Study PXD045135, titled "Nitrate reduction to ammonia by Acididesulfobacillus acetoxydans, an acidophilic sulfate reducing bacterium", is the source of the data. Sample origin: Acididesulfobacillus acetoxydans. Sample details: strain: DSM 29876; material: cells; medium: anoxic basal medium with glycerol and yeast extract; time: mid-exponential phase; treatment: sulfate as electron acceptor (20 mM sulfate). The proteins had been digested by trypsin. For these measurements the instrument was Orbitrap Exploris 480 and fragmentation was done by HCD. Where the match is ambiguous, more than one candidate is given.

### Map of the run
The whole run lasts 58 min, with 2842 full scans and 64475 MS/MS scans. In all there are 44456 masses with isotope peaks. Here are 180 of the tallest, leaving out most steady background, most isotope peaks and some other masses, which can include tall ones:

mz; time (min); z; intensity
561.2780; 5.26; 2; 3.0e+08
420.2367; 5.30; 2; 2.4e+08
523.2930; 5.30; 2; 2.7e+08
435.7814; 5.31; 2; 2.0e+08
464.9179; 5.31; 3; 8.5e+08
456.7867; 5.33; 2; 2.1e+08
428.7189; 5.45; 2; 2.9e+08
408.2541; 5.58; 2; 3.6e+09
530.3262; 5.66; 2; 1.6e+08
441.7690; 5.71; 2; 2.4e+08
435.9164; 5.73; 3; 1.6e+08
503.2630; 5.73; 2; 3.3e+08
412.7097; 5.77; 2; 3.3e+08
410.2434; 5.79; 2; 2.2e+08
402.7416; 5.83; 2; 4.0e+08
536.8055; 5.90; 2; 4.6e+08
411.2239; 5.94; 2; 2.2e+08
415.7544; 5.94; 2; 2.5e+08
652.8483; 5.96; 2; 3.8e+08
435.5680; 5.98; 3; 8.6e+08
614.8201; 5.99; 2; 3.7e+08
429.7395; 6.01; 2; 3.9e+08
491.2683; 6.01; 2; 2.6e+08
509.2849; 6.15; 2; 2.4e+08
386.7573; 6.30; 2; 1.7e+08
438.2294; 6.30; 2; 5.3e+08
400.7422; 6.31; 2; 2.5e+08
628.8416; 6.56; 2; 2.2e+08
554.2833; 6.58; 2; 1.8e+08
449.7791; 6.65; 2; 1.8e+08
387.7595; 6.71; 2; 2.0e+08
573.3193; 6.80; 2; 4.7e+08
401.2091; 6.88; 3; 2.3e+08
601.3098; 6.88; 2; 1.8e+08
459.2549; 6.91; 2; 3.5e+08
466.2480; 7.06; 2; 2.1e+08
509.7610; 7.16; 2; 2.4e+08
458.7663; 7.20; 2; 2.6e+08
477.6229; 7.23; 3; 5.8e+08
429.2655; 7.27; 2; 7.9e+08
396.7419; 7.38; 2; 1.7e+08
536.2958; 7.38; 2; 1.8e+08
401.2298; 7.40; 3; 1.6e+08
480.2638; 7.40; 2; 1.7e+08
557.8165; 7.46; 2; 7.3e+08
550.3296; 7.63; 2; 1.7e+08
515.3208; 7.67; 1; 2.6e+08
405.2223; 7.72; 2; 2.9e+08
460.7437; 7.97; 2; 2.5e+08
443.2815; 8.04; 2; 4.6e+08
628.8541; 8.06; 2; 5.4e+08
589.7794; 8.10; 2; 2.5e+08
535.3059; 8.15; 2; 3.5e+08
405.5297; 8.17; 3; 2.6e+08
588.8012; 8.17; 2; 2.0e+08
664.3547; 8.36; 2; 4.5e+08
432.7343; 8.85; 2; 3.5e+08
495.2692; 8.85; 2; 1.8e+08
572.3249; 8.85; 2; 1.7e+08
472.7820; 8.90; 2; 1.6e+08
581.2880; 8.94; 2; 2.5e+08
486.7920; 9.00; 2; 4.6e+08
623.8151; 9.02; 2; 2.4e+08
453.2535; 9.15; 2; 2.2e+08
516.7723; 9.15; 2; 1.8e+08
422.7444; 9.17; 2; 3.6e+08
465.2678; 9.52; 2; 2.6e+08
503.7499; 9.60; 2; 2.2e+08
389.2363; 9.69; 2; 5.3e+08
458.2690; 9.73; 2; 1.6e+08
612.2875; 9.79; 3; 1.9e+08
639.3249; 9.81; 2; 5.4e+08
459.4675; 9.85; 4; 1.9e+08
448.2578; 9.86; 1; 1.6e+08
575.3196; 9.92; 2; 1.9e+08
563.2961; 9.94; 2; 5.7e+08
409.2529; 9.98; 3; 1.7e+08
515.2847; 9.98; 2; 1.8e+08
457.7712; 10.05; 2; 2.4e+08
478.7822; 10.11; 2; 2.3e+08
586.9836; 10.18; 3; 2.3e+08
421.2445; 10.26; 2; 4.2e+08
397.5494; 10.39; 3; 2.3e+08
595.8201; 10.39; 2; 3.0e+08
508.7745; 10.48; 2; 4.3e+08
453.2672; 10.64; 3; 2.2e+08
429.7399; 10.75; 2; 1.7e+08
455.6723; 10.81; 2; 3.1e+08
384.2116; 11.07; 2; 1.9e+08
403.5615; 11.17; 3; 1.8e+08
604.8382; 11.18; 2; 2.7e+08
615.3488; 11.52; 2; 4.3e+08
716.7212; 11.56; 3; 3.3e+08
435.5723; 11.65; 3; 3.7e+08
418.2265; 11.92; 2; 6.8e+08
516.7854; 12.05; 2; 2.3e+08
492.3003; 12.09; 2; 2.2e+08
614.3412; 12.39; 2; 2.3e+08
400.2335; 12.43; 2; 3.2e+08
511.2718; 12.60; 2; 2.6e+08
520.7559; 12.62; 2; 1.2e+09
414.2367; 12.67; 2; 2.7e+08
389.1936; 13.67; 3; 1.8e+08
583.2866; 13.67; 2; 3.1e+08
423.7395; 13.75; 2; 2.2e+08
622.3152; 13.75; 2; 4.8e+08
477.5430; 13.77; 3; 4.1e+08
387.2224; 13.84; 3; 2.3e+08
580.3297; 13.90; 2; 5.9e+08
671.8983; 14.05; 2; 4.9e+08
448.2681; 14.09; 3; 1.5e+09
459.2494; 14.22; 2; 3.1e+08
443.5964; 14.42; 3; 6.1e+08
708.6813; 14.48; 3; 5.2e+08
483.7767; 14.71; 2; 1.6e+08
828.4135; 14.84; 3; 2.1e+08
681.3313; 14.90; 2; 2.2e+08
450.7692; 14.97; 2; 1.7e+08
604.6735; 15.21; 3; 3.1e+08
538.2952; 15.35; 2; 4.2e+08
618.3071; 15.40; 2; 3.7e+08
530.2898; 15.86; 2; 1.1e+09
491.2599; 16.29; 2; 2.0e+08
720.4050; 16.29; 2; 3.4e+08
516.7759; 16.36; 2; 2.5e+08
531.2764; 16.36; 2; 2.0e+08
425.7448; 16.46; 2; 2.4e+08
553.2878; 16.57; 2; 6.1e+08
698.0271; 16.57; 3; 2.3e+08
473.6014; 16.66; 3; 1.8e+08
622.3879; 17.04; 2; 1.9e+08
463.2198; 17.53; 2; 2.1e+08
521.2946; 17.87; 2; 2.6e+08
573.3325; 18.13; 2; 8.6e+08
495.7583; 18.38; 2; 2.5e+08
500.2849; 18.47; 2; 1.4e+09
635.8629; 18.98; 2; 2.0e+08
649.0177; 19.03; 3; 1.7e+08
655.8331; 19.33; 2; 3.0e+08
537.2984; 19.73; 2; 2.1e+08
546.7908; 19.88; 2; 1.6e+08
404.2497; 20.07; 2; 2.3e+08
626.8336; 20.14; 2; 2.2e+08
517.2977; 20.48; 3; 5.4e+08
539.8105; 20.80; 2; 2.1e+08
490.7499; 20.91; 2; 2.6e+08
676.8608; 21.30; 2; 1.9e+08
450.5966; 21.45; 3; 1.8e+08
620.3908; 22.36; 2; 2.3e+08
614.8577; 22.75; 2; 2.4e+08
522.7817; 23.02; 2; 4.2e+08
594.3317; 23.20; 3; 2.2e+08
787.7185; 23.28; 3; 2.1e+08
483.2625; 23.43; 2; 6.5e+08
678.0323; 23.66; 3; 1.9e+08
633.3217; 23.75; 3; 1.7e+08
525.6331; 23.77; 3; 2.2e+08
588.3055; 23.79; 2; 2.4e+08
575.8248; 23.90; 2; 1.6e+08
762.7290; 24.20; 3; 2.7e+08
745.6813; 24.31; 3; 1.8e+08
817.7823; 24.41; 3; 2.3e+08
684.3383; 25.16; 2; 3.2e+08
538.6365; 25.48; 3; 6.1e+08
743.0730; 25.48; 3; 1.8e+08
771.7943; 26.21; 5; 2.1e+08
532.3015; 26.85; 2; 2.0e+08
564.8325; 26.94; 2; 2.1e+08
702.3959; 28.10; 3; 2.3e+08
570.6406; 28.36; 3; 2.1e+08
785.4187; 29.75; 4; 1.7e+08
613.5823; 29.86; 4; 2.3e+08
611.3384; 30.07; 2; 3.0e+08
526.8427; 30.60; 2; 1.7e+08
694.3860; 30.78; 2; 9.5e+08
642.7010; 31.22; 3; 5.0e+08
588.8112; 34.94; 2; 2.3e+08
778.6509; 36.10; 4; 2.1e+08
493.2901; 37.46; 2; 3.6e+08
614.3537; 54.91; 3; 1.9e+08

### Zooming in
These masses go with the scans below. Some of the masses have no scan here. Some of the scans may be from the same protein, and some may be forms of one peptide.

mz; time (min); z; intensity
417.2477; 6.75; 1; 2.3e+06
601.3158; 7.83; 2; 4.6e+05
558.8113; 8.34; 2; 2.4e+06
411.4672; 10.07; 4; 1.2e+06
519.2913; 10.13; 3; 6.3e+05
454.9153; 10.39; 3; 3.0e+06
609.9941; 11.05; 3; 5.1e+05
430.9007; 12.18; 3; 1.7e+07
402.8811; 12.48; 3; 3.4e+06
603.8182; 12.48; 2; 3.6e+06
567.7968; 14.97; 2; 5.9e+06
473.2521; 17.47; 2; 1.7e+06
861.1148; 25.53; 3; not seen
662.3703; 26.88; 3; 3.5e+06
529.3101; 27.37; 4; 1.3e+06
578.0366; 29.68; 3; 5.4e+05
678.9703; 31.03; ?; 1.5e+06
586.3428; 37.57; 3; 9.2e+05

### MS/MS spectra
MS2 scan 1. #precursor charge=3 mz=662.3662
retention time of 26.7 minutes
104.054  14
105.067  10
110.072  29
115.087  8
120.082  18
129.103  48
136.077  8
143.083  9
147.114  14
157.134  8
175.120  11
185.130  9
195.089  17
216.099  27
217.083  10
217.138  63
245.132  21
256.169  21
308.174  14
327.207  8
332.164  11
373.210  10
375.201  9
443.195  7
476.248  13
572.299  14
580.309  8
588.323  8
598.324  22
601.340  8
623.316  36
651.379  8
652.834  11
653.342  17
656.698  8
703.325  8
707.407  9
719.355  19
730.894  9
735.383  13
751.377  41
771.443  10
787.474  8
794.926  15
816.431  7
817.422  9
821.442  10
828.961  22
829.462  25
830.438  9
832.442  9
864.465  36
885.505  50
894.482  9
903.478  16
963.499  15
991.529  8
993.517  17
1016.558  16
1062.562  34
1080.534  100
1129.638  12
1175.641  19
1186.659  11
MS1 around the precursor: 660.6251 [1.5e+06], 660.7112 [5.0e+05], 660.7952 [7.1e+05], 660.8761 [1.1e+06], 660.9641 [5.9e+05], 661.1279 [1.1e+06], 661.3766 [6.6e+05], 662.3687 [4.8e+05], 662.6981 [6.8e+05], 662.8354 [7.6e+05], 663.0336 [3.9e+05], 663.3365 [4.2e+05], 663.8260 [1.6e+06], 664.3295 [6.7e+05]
Hits:
1. SQLDQLVREESAVGRLGK | 90%
Assignments: 147.114 y1, 787.474 y8, 601.340 y11^2+, 707.407 y13^2+, 771.443 y14^2+, 828.961 y15^2+, 885.505 y16^2+, 216.099 b2, 129.103 y1-H2O, 656.698 precursor-NH3^3+, 829.462 y15^2+ M+1
Looks chimeric with: AALAAGADGLIVEVHPQPEK [z=3] - 143.083 b2, 256.169 b3, 327.207 b4, 373.210 y3, 598.324 y5, 735.383 y6, 963.499 y8, 1062.562 y9, 1175.641 y10

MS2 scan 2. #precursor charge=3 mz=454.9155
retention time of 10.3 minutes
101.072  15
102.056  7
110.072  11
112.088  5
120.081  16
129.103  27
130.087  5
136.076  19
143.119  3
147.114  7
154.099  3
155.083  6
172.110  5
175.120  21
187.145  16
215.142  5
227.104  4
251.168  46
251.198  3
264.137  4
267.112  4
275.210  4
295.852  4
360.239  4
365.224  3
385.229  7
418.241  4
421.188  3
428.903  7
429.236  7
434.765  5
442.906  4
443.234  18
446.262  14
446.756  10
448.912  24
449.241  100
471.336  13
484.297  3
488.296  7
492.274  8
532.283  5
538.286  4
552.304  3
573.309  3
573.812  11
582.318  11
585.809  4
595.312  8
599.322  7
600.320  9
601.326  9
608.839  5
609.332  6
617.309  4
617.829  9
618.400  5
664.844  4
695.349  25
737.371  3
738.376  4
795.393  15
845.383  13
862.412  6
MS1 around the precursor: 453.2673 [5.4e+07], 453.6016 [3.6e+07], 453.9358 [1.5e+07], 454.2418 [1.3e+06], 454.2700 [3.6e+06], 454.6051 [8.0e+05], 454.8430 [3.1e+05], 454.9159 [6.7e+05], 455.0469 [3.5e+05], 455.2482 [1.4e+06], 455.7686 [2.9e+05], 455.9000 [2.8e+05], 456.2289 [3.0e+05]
Hits:
1. QAYDRLDVARR | 98%
Assignments: 175.120 y1, 251.168 y4^2+, 365.224 y6^2+, 582.318 y9^2+, 862.412 b7, 385.229 y3-NH3, 484.297 y4-NH3, 599.322 y5-NH3, 434.765 y7-NH3^2+, 492.274 y8-NH3^2+, 573.309 y9-H2O^2+, 573.812 y9-NH3^2+, 608.839 y10-H2O^2+, 609.332 y10-NH3^2+, 845.383 b7-NH3, 585.809 b10-H2O^2+, 101.072 a1, 172.110 a2, 448.912 precursor-H2O^3+, 449.241 precursor-NH3^3+, 112.088 immonium R-NH3, 136.076 immonium Y

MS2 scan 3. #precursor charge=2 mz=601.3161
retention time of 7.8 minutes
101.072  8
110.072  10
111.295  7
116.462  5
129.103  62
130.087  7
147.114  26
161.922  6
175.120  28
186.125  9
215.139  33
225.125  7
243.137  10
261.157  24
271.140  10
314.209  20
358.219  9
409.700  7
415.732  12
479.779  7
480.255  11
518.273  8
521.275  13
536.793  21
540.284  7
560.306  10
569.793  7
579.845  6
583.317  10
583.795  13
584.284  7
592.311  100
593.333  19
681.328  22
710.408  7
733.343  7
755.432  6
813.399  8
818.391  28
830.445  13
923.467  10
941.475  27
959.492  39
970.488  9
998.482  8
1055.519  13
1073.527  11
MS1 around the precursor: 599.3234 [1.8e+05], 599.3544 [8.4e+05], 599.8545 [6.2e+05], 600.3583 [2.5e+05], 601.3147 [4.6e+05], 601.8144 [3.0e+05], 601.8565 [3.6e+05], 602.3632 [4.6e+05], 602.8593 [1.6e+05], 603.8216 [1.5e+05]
Hits:
1. ELENRLGEGGK | 99%
Assignments: 147.114 y1, 261.157 y3, 560.306 y6, 830.445 y8, 415.732 y8^2+, 959.492 y9, 480.255 y9^2+, 536.793 y10^2+, 243.137 b2, 941.475 b8, 998.482 b9, 1055.519 b10, 129.103 y1-H2O, 130.087 y1-NH3, 186.125 y2-H2O, 225.125 b2-H2O, 923.467 b8-H2O, 215.139 a2, 592.311 precursor-H2O^2+

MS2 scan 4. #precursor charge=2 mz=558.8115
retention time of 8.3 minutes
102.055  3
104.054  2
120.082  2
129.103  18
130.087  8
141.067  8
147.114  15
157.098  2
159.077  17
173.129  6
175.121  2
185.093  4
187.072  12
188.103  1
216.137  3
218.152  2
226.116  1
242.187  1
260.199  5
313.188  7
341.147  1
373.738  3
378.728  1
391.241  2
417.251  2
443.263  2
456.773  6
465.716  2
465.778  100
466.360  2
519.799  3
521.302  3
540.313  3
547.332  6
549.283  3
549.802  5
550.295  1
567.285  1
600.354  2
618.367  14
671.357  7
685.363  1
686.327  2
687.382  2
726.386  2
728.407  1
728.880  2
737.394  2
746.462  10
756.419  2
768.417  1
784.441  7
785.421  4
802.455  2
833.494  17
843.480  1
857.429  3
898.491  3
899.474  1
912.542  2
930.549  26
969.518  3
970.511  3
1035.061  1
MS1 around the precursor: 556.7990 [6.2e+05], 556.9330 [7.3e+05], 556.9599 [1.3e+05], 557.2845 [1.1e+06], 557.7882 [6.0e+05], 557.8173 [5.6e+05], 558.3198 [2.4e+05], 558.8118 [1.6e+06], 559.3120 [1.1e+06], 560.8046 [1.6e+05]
Hits:
1. GEPSKAGVMLK | 99%
Assignments: 147.114 y1, 260.199 y2, 391.241 y3, 547.332 y5, 618.367 y6, 746.462 y7, 373.738 y7^2+, 833.494 y8, 417.251 y8^2+, 930.549 y9, 465.778 y9^2+, 187.072 b2, 726.386 b8, 857.429 b9, 970.511 b10, 129.103 y1-H2O, 130.087 y1-NH3, 242.187 y2-H2O, 912.542 y9-H2O, 456.773 y9-H2O^2+, 521.302 y10-H2O^2+, 159.077 a2, 549.802 precursor-H2O^2+, 550.295 precursor-NH3^2+, 157.098 internal GV, 185.093 internal PS, 216.137 internal SK, 313.188 internal PSK, 540.313 internal PSKAGV, 102.055 immonium E, 104.054 immonium M

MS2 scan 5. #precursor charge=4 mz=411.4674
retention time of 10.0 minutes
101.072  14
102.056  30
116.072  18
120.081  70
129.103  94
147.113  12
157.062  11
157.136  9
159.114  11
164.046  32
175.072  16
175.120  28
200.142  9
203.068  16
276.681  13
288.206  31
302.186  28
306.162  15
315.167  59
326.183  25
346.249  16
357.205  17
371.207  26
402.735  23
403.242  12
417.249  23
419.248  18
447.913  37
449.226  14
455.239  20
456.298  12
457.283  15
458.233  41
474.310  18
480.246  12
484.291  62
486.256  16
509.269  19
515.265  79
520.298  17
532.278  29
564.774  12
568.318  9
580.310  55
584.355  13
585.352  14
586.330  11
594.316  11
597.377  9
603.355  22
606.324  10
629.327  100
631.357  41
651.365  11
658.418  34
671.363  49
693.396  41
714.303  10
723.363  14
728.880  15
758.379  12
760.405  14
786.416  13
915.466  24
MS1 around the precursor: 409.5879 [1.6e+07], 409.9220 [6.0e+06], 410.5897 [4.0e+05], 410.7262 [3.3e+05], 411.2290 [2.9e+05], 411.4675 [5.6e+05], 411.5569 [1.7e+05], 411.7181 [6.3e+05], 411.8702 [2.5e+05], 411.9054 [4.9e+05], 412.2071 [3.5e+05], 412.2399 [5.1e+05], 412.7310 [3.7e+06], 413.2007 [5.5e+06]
Hits:
1. VSDGLREKEPDEIR | 99%
Assignments: 175.120 y1, 288.206 y2, 417.249 y3, 532.278 y4, 629.327 y5, 315.167 y5^2+, 758.379 y6, 671.363 y11^2+, 447.913 y11^3+, 728.880 y12^2+, 486.256 y12^3+, 515.265 y13^3+, 306.162 b6-NH3^2+, 159.114 a2, 102.056 immonium E
Looks chimeric with: VRDLFEQAKK [z=3] - 147.113 y1, 346.249 y3, 371.207 b3, 474.310 y4, 484.291 b4, 603.355 y5, 760.405 b6

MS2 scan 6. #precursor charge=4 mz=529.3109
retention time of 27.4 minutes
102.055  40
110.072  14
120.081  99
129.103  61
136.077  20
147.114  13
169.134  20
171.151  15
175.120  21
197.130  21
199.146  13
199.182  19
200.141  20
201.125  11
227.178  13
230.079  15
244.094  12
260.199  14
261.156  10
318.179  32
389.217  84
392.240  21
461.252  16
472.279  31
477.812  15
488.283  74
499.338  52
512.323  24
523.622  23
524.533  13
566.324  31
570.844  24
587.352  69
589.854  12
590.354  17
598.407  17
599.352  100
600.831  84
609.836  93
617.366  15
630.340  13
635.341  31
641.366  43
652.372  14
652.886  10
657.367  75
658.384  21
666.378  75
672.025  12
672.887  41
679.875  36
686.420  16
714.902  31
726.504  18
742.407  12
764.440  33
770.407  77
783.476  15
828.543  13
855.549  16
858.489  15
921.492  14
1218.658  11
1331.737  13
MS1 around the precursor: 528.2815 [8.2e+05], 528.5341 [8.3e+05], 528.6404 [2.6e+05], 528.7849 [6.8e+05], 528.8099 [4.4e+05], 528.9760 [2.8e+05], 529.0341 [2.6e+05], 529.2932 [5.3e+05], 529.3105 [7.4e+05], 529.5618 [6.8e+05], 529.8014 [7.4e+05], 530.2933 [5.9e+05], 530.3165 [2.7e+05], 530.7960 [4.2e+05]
Hits:
1. NAEHLSRLPLSLPVVVAGNK | 99%
Assignments: 147.114 y1, 261.156 y2, 318.179 y3, 389.217 y4, 488.283 y5, 587.352 y6, 686.420 y7, 783.476 y8, 392.240 y8^2+, 921.492 b8, 461.252 b8^2+, 566.324 b10^2+, 1218.658 b11, 609.836 b11^2+, 1331.737 b12, 666.378 b12^2+, 714.902 b13^2+, 764.440 b14^2+, 129.103 y1-H2O, 600.831 b11-H2O^2+, 657.367 b12-H2O^2+, 169.134 internal PV-CO, 171.151 internal VV-CO, 197.130 internal PV, 199.146 internal VV, 201.125 internal LS, 102.055 immonium E, 110.072 immonium H
Looks chimeric with: LRLEEEFGGEVEKVPVKR [z=4] - 175.120 y1, 499.338 y4, 512.323 b4, 598.407 y5, 641.366 b5, 726.504 y6, 770.407 b6, 855.549 y7

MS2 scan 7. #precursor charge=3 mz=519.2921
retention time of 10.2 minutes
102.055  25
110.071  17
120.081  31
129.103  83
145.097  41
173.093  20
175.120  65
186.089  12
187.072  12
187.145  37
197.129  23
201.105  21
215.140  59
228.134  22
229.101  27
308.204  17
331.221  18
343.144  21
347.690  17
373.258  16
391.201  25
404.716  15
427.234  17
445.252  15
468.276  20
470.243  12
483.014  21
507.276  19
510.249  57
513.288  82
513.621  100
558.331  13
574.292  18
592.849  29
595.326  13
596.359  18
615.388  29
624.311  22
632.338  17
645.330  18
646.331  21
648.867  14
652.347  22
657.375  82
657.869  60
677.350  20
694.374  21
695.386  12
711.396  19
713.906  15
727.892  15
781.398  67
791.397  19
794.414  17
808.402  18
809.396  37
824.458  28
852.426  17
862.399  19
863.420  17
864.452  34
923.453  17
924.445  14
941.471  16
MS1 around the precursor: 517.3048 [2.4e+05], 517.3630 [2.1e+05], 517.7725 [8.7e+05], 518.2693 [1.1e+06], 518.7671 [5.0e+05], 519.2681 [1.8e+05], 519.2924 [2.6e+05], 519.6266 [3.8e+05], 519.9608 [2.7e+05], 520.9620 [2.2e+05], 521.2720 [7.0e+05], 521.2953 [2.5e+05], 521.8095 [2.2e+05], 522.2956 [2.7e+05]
Relative to scan 3, the neutral mass is about 354.24 Da heavier. Shared peaks include scan 3's b8. Moved by the same mass, divided by the ion's charge: scan 3's y3 to 615.388 (y6 here), y8^2+ to 592.849 (y11^2+ here), y9^2+ to 657.375 (y12^2+ here), y10^2+ to 713.906 (y13^2+ here).
Hits:
1. ELENRLGEGGKVVR | 90%
Assignments: 175.120 y1, 373.258 y3, 615.388 y6, 308.204 y6^2+, 592.849 y11^2+, 657.375 y12^2+, 713.906 y13^2+, 941.471 b8, 648.867 y12-NH3^2+, 624.311 b5-H2O, 794.414 b7-H2O, 923.453 b8-H2O, 924.445 b8-NH3, 102.055 a1, 215.140 a2, 513.288 precursor-H2O^3+, 513.621 precursor-NH3^3+

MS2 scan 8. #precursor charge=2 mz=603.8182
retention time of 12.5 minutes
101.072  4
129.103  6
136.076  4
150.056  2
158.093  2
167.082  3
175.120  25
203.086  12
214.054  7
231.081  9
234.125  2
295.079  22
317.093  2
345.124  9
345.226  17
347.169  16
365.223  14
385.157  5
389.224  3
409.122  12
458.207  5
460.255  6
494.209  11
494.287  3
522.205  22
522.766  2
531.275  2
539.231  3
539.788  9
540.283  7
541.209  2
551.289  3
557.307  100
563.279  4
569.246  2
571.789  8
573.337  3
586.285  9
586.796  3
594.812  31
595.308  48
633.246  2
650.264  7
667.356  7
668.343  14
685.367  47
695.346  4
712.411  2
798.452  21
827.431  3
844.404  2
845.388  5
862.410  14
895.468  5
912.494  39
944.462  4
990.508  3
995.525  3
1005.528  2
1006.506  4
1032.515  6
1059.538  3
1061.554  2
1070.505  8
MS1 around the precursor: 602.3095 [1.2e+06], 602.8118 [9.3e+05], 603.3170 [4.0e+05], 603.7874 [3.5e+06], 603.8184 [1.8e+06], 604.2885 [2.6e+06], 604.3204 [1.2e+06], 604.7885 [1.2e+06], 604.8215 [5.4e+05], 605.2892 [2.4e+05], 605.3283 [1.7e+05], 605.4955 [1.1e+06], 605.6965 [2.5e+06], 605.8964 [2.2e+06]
Hits:
1. QAYDRLDVAR | 99%
Assignments: 175.120 y1, 345.226 y3, 460.255 y4, 573.337 y5, 365.223 y6^2+, 539.788 y9^2+, 862.410 b7, 1032.515 b9, 158.093 y1-NH3, 712.411 y6-NH3, 990.508 y8-NH3, 531.275 y9-NH3^2+, 844.404 b7-H2O, 845.388 b7-NH3, 101.072 a1, 594.812 precursor-H2O^2+, 595.308 precursor-NH3^2+, 136.076 immonium Y

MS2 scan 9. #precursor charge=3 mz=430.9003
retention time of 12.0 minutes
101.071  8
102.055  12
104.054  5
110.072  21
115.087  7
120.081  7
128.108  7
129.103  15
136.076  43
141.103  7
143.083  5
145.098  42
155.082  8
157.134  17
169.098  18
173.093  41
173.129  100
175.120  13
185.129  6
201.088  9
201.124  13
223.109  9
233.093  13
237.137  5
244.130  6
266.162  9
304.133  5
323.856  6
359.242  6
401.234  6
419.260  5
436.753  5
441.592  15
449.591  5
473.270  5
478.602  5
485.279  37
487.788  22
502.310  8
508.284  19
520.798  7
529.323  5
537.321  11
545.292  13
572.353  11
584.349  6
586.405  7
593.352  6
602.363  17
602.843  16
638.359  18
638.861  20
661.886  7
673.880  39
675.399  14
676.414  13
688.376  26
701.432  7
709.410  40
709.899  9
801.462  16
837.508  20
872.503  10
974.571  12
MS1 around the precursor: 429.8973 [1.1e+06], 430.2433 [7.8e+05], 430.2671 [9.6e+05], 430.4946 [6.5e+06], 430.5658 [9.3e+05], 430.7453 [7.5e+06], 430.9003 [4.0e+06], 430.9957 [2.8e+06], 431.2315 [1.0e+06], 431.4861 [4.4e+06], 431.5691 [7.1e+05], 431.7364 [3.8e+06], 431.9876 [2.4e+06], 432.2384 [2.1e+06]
Hits:
1. YSAPALGEAAGKR | 99%
Assignments: 175.120 y1, 502.310 y5, 688.376 y7, 801.462 y8, 401.234 y8^2+, 872.503 y9, 436.753 y9^2+, 485.279 y10^2+, 323.856 y10^3+, 520.798 y11^2+, 233.093 b2-H2O, 304.133 b3-H2O, 223.109 a2, 102.055 immonium E, 136.076 immonium Y
Looks chimeric with: SITAAAMVHKHNVIAR [z=4] - 201.124 b2, 359.242 y3, 572.353 y5, 709.410 y6, 837.508 y7, 974.571 y8

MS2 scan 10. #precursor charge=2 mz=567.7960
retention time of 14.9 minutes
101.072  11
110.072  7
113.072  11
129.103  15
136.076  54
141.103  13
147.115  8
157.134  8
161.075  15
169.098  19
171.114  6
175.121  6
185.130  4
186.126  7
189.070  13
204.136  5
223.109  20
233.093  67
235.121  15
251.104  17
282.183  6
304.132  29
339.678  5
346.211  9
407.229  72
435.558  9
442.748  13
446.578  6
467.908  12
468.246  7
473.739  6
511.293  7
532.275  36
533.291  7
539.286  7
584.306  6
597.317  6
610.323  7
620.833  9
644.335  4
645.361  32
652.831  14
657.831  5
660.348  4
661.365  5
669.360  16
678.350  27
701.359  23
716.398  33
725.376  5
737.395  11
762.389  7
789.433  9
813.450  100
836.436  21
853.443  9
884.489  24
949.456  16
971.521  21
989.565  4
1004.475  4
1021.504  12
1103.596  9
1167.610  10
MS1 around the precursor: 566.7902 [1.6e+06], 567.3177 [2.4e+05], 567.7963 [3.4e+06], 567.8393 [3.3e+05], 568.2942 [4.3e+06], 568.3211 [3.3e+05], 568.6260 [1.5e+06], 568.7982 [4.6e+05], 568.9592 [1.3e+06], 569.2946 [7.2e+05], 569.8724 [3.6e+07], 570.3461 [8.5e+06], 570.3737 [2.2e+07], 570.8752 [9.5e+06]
Against scan 9, the neutral mass is about 156.10 Da lighter. Shifted by that mass, divided by the ion's charge: scan 9's y5 to 346.211 (y4 here), y7 to 532.275 (y6 here), y8 to 645.361 (y7 here), y9 to 716.398 (y8 here), y10^2+ to 407.229 (y9^2+ here).
Hits:
1. YSAPALGEAAGK | 99%
Assignments: 147.115 y1, 204.136 y2, 346.211 y4, 532.275 y6, 645.361 y7, 716.398 y8, 813.450 y9, 407.229 y9^2+, 884.489 y10, 442.748 y10^2+, 971.521 y11, 251.104 b2, 129.103 y1-H2O, 186.126 y2-H2O, 233.093 b2-H2O, 304.132 b3-H2O, 223.109 a2, 141.103 internal AP-CO, 157.134 internal AL-CO, 169.098 internal AP, 171.114 internal LG, 185.130 internal AL, 282.183 internal PAL, 468.246 internal PALGE, 539.286 internal PALGEA, 136.076 immonium Y

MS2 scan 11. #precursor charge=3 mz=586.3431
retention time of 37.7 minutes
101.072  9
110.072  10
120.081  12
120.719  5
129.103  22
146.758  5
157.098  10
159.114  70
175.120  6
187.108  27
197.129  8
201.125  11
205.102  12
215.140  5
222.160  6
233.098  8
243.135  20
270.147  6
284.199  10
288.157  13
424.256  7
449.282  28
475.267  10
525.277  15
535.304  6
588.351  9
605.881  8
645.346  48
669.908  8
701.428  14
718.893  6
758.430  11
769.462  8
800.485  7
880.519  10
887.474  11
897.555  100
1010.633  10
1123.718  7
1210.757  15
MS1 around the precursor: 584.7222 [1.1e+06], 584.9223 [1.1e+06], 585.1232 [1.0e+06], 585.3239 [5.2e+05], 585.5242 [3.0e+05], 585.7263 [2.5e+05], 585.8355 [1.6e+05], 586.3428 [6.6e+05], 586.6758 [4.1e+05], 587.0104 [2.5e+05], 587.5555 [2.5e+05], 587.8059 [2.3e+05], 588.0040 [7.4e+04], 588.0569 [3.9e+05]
Hits:
1. SVTMQSLIPVLLDGRK | 99%
Assignments: 475.267 y4, 588.351 y5, 701.428 y6, 800.485 y7, 897.555 y8, 449.282 y8^2+, 1010.633 y9, 1123.718 y10, 1210.757 y11, 605.881 y11^2+, 669.908 y12^2+, 187.108 b2, 288.157 b3, 129.103 y1-H2O, 880.519 y8-NH3, 270.147 b3-H2O, 159.114 a2, 197.129 internal PV, 201.125 internal VT, 205.102 internal TM-CO, 233.098 internal TM, 101.072 immonium Q

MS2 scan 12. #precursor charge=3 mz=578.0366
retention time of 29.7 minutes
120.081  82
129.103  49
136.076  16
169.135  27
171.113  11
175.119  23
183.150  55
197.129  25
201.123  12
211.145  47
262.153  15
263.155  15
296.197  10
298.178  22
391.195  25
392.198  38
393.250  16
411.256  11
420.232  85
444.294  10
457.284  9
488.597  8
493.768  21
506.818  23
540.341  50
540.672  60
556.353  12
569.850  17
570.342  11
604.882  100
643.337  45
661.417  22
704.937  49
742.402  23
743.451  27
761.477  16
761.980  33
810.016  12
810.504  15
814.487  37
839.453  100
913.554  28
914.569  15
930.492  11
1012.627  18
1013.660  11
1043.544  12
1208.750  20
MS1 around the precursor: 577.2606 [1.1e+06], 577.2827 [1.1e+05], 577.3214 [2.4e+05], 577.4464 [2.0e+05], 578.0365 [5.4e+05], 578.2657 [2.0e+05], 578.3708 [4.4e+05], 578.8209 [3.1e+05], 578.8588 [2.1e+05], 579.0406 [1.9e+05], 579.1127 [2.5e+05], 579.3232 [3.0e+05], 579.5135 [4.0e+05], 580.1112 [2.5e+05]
Hits:
1. LPLSLPVVVAGNKVVAR | 99%
Assignments: 175.119 y1, 444.294 y4, 743.451 y7, 814.487 y8, 913.554 y9, 457.284 y9^2+, 1012.627 y10, 506.818 y10^2+, 556.353 y11^2+, 1208.750 y12, 604.882 y12^2+, 661.417 y13^2+, 704.937 y14^2+, 761.477 y15^2+, 810.016 y16^2+, 540.341 y16^3+, 211.145 b2, 411.256 b4, 393.250 b4-H2O, 183.150 a2, 296.197 internal PVV, 298.178 internal PLS, 540.672 y16^3+ M+1
Looks chimeric with: IGFPVGWQPR [z=2] - 171.113 b2, 643.337 y5, 742.402 y6, 839.453 y7, 1043.544 y9

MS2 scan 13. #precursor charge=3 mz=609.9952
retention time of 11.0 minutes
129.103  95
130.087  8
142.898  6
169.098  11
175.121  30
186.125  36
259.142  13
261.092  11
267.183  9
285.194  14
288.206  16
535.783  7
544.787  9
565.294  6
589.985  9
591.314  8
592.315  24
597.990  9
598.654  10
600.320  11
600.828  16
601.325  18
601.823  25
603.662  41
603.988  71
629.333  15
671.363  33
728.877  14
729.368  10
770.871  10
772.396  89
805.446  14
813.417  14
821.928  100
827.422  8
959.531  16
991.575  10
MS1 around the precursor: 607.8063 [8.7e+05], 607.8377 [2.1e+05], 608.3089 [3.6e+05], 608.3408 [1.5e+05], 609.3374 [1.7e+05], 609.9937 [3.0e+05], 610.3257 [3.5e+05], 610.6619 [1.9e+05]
Relative to scan 5, this peptide measures about 185.12 Da heavier. Recurring here: that scan's y1, y2, y5, y11^2+ and y12^2+.
Hits:
1. GKVSDGLREKEPDEIR | 90%
Assignments: 175.121 y1, 288.206 y2, 629.333 y5, 671.363 y11^2+, 728.877 y12^2+, 772.396 y13^2+, 821.928 y14^2+, 186.125 b2, 285.194 b3, 600.320 b11^2+, 770.871 b14^2+, 827.422 b15^2+, 813.417 y14-NH3^2+, 169.098 b2-NH3, 267.183 b3-H2O, 591.314 b11-H2O^2+, 603.988 precursor-H2O^3+

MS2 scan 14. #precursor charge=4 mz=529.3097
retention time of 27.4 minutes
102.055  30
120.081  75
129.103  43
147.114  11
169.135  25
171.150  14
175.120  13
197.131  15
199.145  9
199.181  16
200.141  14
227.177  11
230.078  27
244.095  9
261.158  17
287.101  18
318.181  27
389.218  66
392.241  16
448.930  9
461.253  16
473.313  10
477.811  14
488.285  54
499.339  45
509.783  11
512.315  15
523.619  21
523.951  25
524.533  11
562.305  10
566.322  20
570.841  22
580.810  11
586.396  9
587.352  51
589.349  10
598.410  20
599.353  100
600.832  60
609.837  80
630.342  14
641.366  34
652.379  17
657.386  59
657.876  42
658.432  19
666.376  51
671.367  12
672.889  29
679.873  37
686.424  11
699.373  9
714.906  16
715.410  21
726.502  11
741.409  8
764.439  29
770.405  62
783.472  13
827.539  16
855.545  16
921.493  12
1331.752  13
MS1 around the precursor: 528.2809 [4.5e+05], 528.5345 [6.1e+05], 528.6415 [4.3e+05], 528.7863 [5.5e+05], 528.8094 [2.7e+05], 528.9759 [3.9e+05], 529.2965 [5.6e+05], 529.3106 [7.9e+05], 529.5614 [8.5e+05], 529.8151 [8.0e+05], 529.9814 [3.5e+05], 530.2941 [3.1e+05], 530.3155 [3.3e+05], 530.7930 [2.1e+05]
The same precursor as scan 6 and at about the same time. Shared peaks include scan 6's y2, y3, y4, y5, y6, y7, y8 and y8^2+.
Hits:
1. NAEHLSRLPLSLPVVVAGNK | 99%
Assignments: 147.114 y1, 261.158 y2, 318.181 y3, 389.218 y4, 488.285 y5, 587.352 y6, 686.424 y7, 783.472 y8, 392.241 y8^2+, 921.493 b8, 461.253 b8^2+, 509.783 b9^2+, 566.322 b10^2+, 609.837 b11^2+, 1331.752 b12, 666.376 b12^2+, 714.906 b13^2+, 764.439 b14^2+, 129.103 y1-H2O, 600.832 b11-H2O^2+, 657.386 b12-H2O^2+, 657.876 b12-NH3^2+, 102.055 immonium E, 715.410 b13^2+ M+1
Looks chimeric with: LRLEEEFGGEVEKVPVKR [z=4] - 175.120 y1, 499.339 y4, 598.410 y5, 641.366 b5, 726.502 y6, 770.405 b6, 855.545 y7

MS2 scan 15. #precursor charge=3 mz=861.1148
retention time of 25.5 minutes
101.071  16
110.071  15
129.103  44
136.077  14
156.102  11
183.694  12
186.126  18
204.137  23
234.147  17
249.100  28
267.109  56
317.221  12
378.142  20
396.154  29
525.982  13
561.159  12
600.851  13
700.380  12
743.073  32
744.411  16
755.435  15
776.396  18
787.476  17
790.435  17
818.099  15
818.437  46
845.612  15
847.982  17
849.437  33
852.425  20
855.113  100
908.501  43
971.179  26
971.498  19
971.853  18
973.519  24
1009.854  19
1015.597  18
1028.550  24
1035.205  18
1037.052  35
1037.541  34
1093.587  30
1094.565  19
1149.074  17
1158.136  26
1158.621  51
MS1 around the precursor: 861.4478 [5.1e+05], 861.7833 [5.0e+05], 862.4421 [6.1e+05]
Hits:
1. EHELQESIQGTEGKLDKAEAALGK | 90%
Assignments: 204.137 y2, 317.221 y3, 787.476 y8, 1015.597 y10, 600.851 y12^2+, 744.411 y15^2+, 908.501 y18^2+, 1037.052 y20^2+, 1093.587 y21^2+, 1158.136 y22^2+, 818.099 y23^3+, 267.109 b2, 396.154 b3, 129.103 y1-H2O, 186.126 y2-H2O, 1028.550 y20-NH3^2+, 249.100 b2-H2O, 378.142 b3-H2O, 855.113 precursor-H2O^3+, 101.071 immonium Q, 110.071 immonium H

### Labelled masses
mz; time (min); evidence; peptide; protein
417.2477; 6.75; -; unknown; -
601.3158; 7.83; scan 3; ELENRLGEGGK; Exonuclease SbcCD, C subunit (A0A8S0X548)
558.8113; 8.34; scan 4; GEPSKAGVMLK; Protein MutL (A0A8S0WKN9)
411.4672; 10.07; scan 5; VSDGLREKEPDEIR; Exonuclease SbcCD, C subunit (A0A8S0X548)
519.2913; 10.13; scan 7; ELENRLGEGGKVVR; Exonuclease SbcCD, C subunit (A0A8S0X548)
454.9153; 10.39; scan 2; QAYDRLDVARR; Exonuclease SbcCD, C subunit (A0A8S0X548)
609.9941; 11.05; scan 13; GKVSDGLREKEPDEIR; Exonuclease SbcCD, C subunit (A0A8S0X548)
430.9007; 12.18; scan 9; YSAPALGEAAGKR; Protein MutL (A0A8S0WKN9)
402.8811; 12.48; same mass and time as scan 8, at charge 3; QAYDRLDVAR; Exonuclease SbcCD, C subunit (A0A8S0X548)
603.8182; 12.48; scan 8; QAYDRLDVAR; Exonuclease SbcCD, C subunit (A0A8S0X548)
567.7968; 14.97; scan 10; YSAPALGEAAGK; Protein MutL (A0A8S0WKN9)
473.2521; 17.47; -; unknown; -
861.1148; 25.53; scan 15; EHELQESIQGTEGKLDKAEAALGK; Exonuclease SbcCD, C subunit (A0A8S0X548)
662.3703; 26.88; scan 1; SQLDQLVREESAVGRLGK; Exonuclease SbcCD, C subunit (A0A8S0X548)
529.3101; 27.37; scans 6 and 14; NAEHLSRLPLSLPVVVAGNK; Protein MutL (A0A8S0WKN9)
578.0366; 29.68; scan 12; LPLSLPVVVAGNKVVAR; Protein MutL (A0A8S0WKN9)
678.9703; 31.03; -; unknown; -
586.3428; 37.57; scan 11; SVTMQSLIPVLLDGRK; Exonuclease SbcCD, C subunit (A0A8S0X548)

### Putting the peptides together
- Scans 1, 2, 3, 5, 7, 8, 11, 13 and 15: 9 peptides of Exonuclease SbcCD, C subunit (DEACI_0471, A0A8S0X548). These scans cover residues 41-56, 156-169, 246-263, 372-395, 804-814 and 1020-1035 of its 1453 residues.
- Scans 4, 6, 9, 10, 12 and 14: 5 peptides of Protein MutL (DEACI_0130, A0A8S0WKN9). These scans cover residues 141-164, 269-279 and 298-310 of its 469 residues.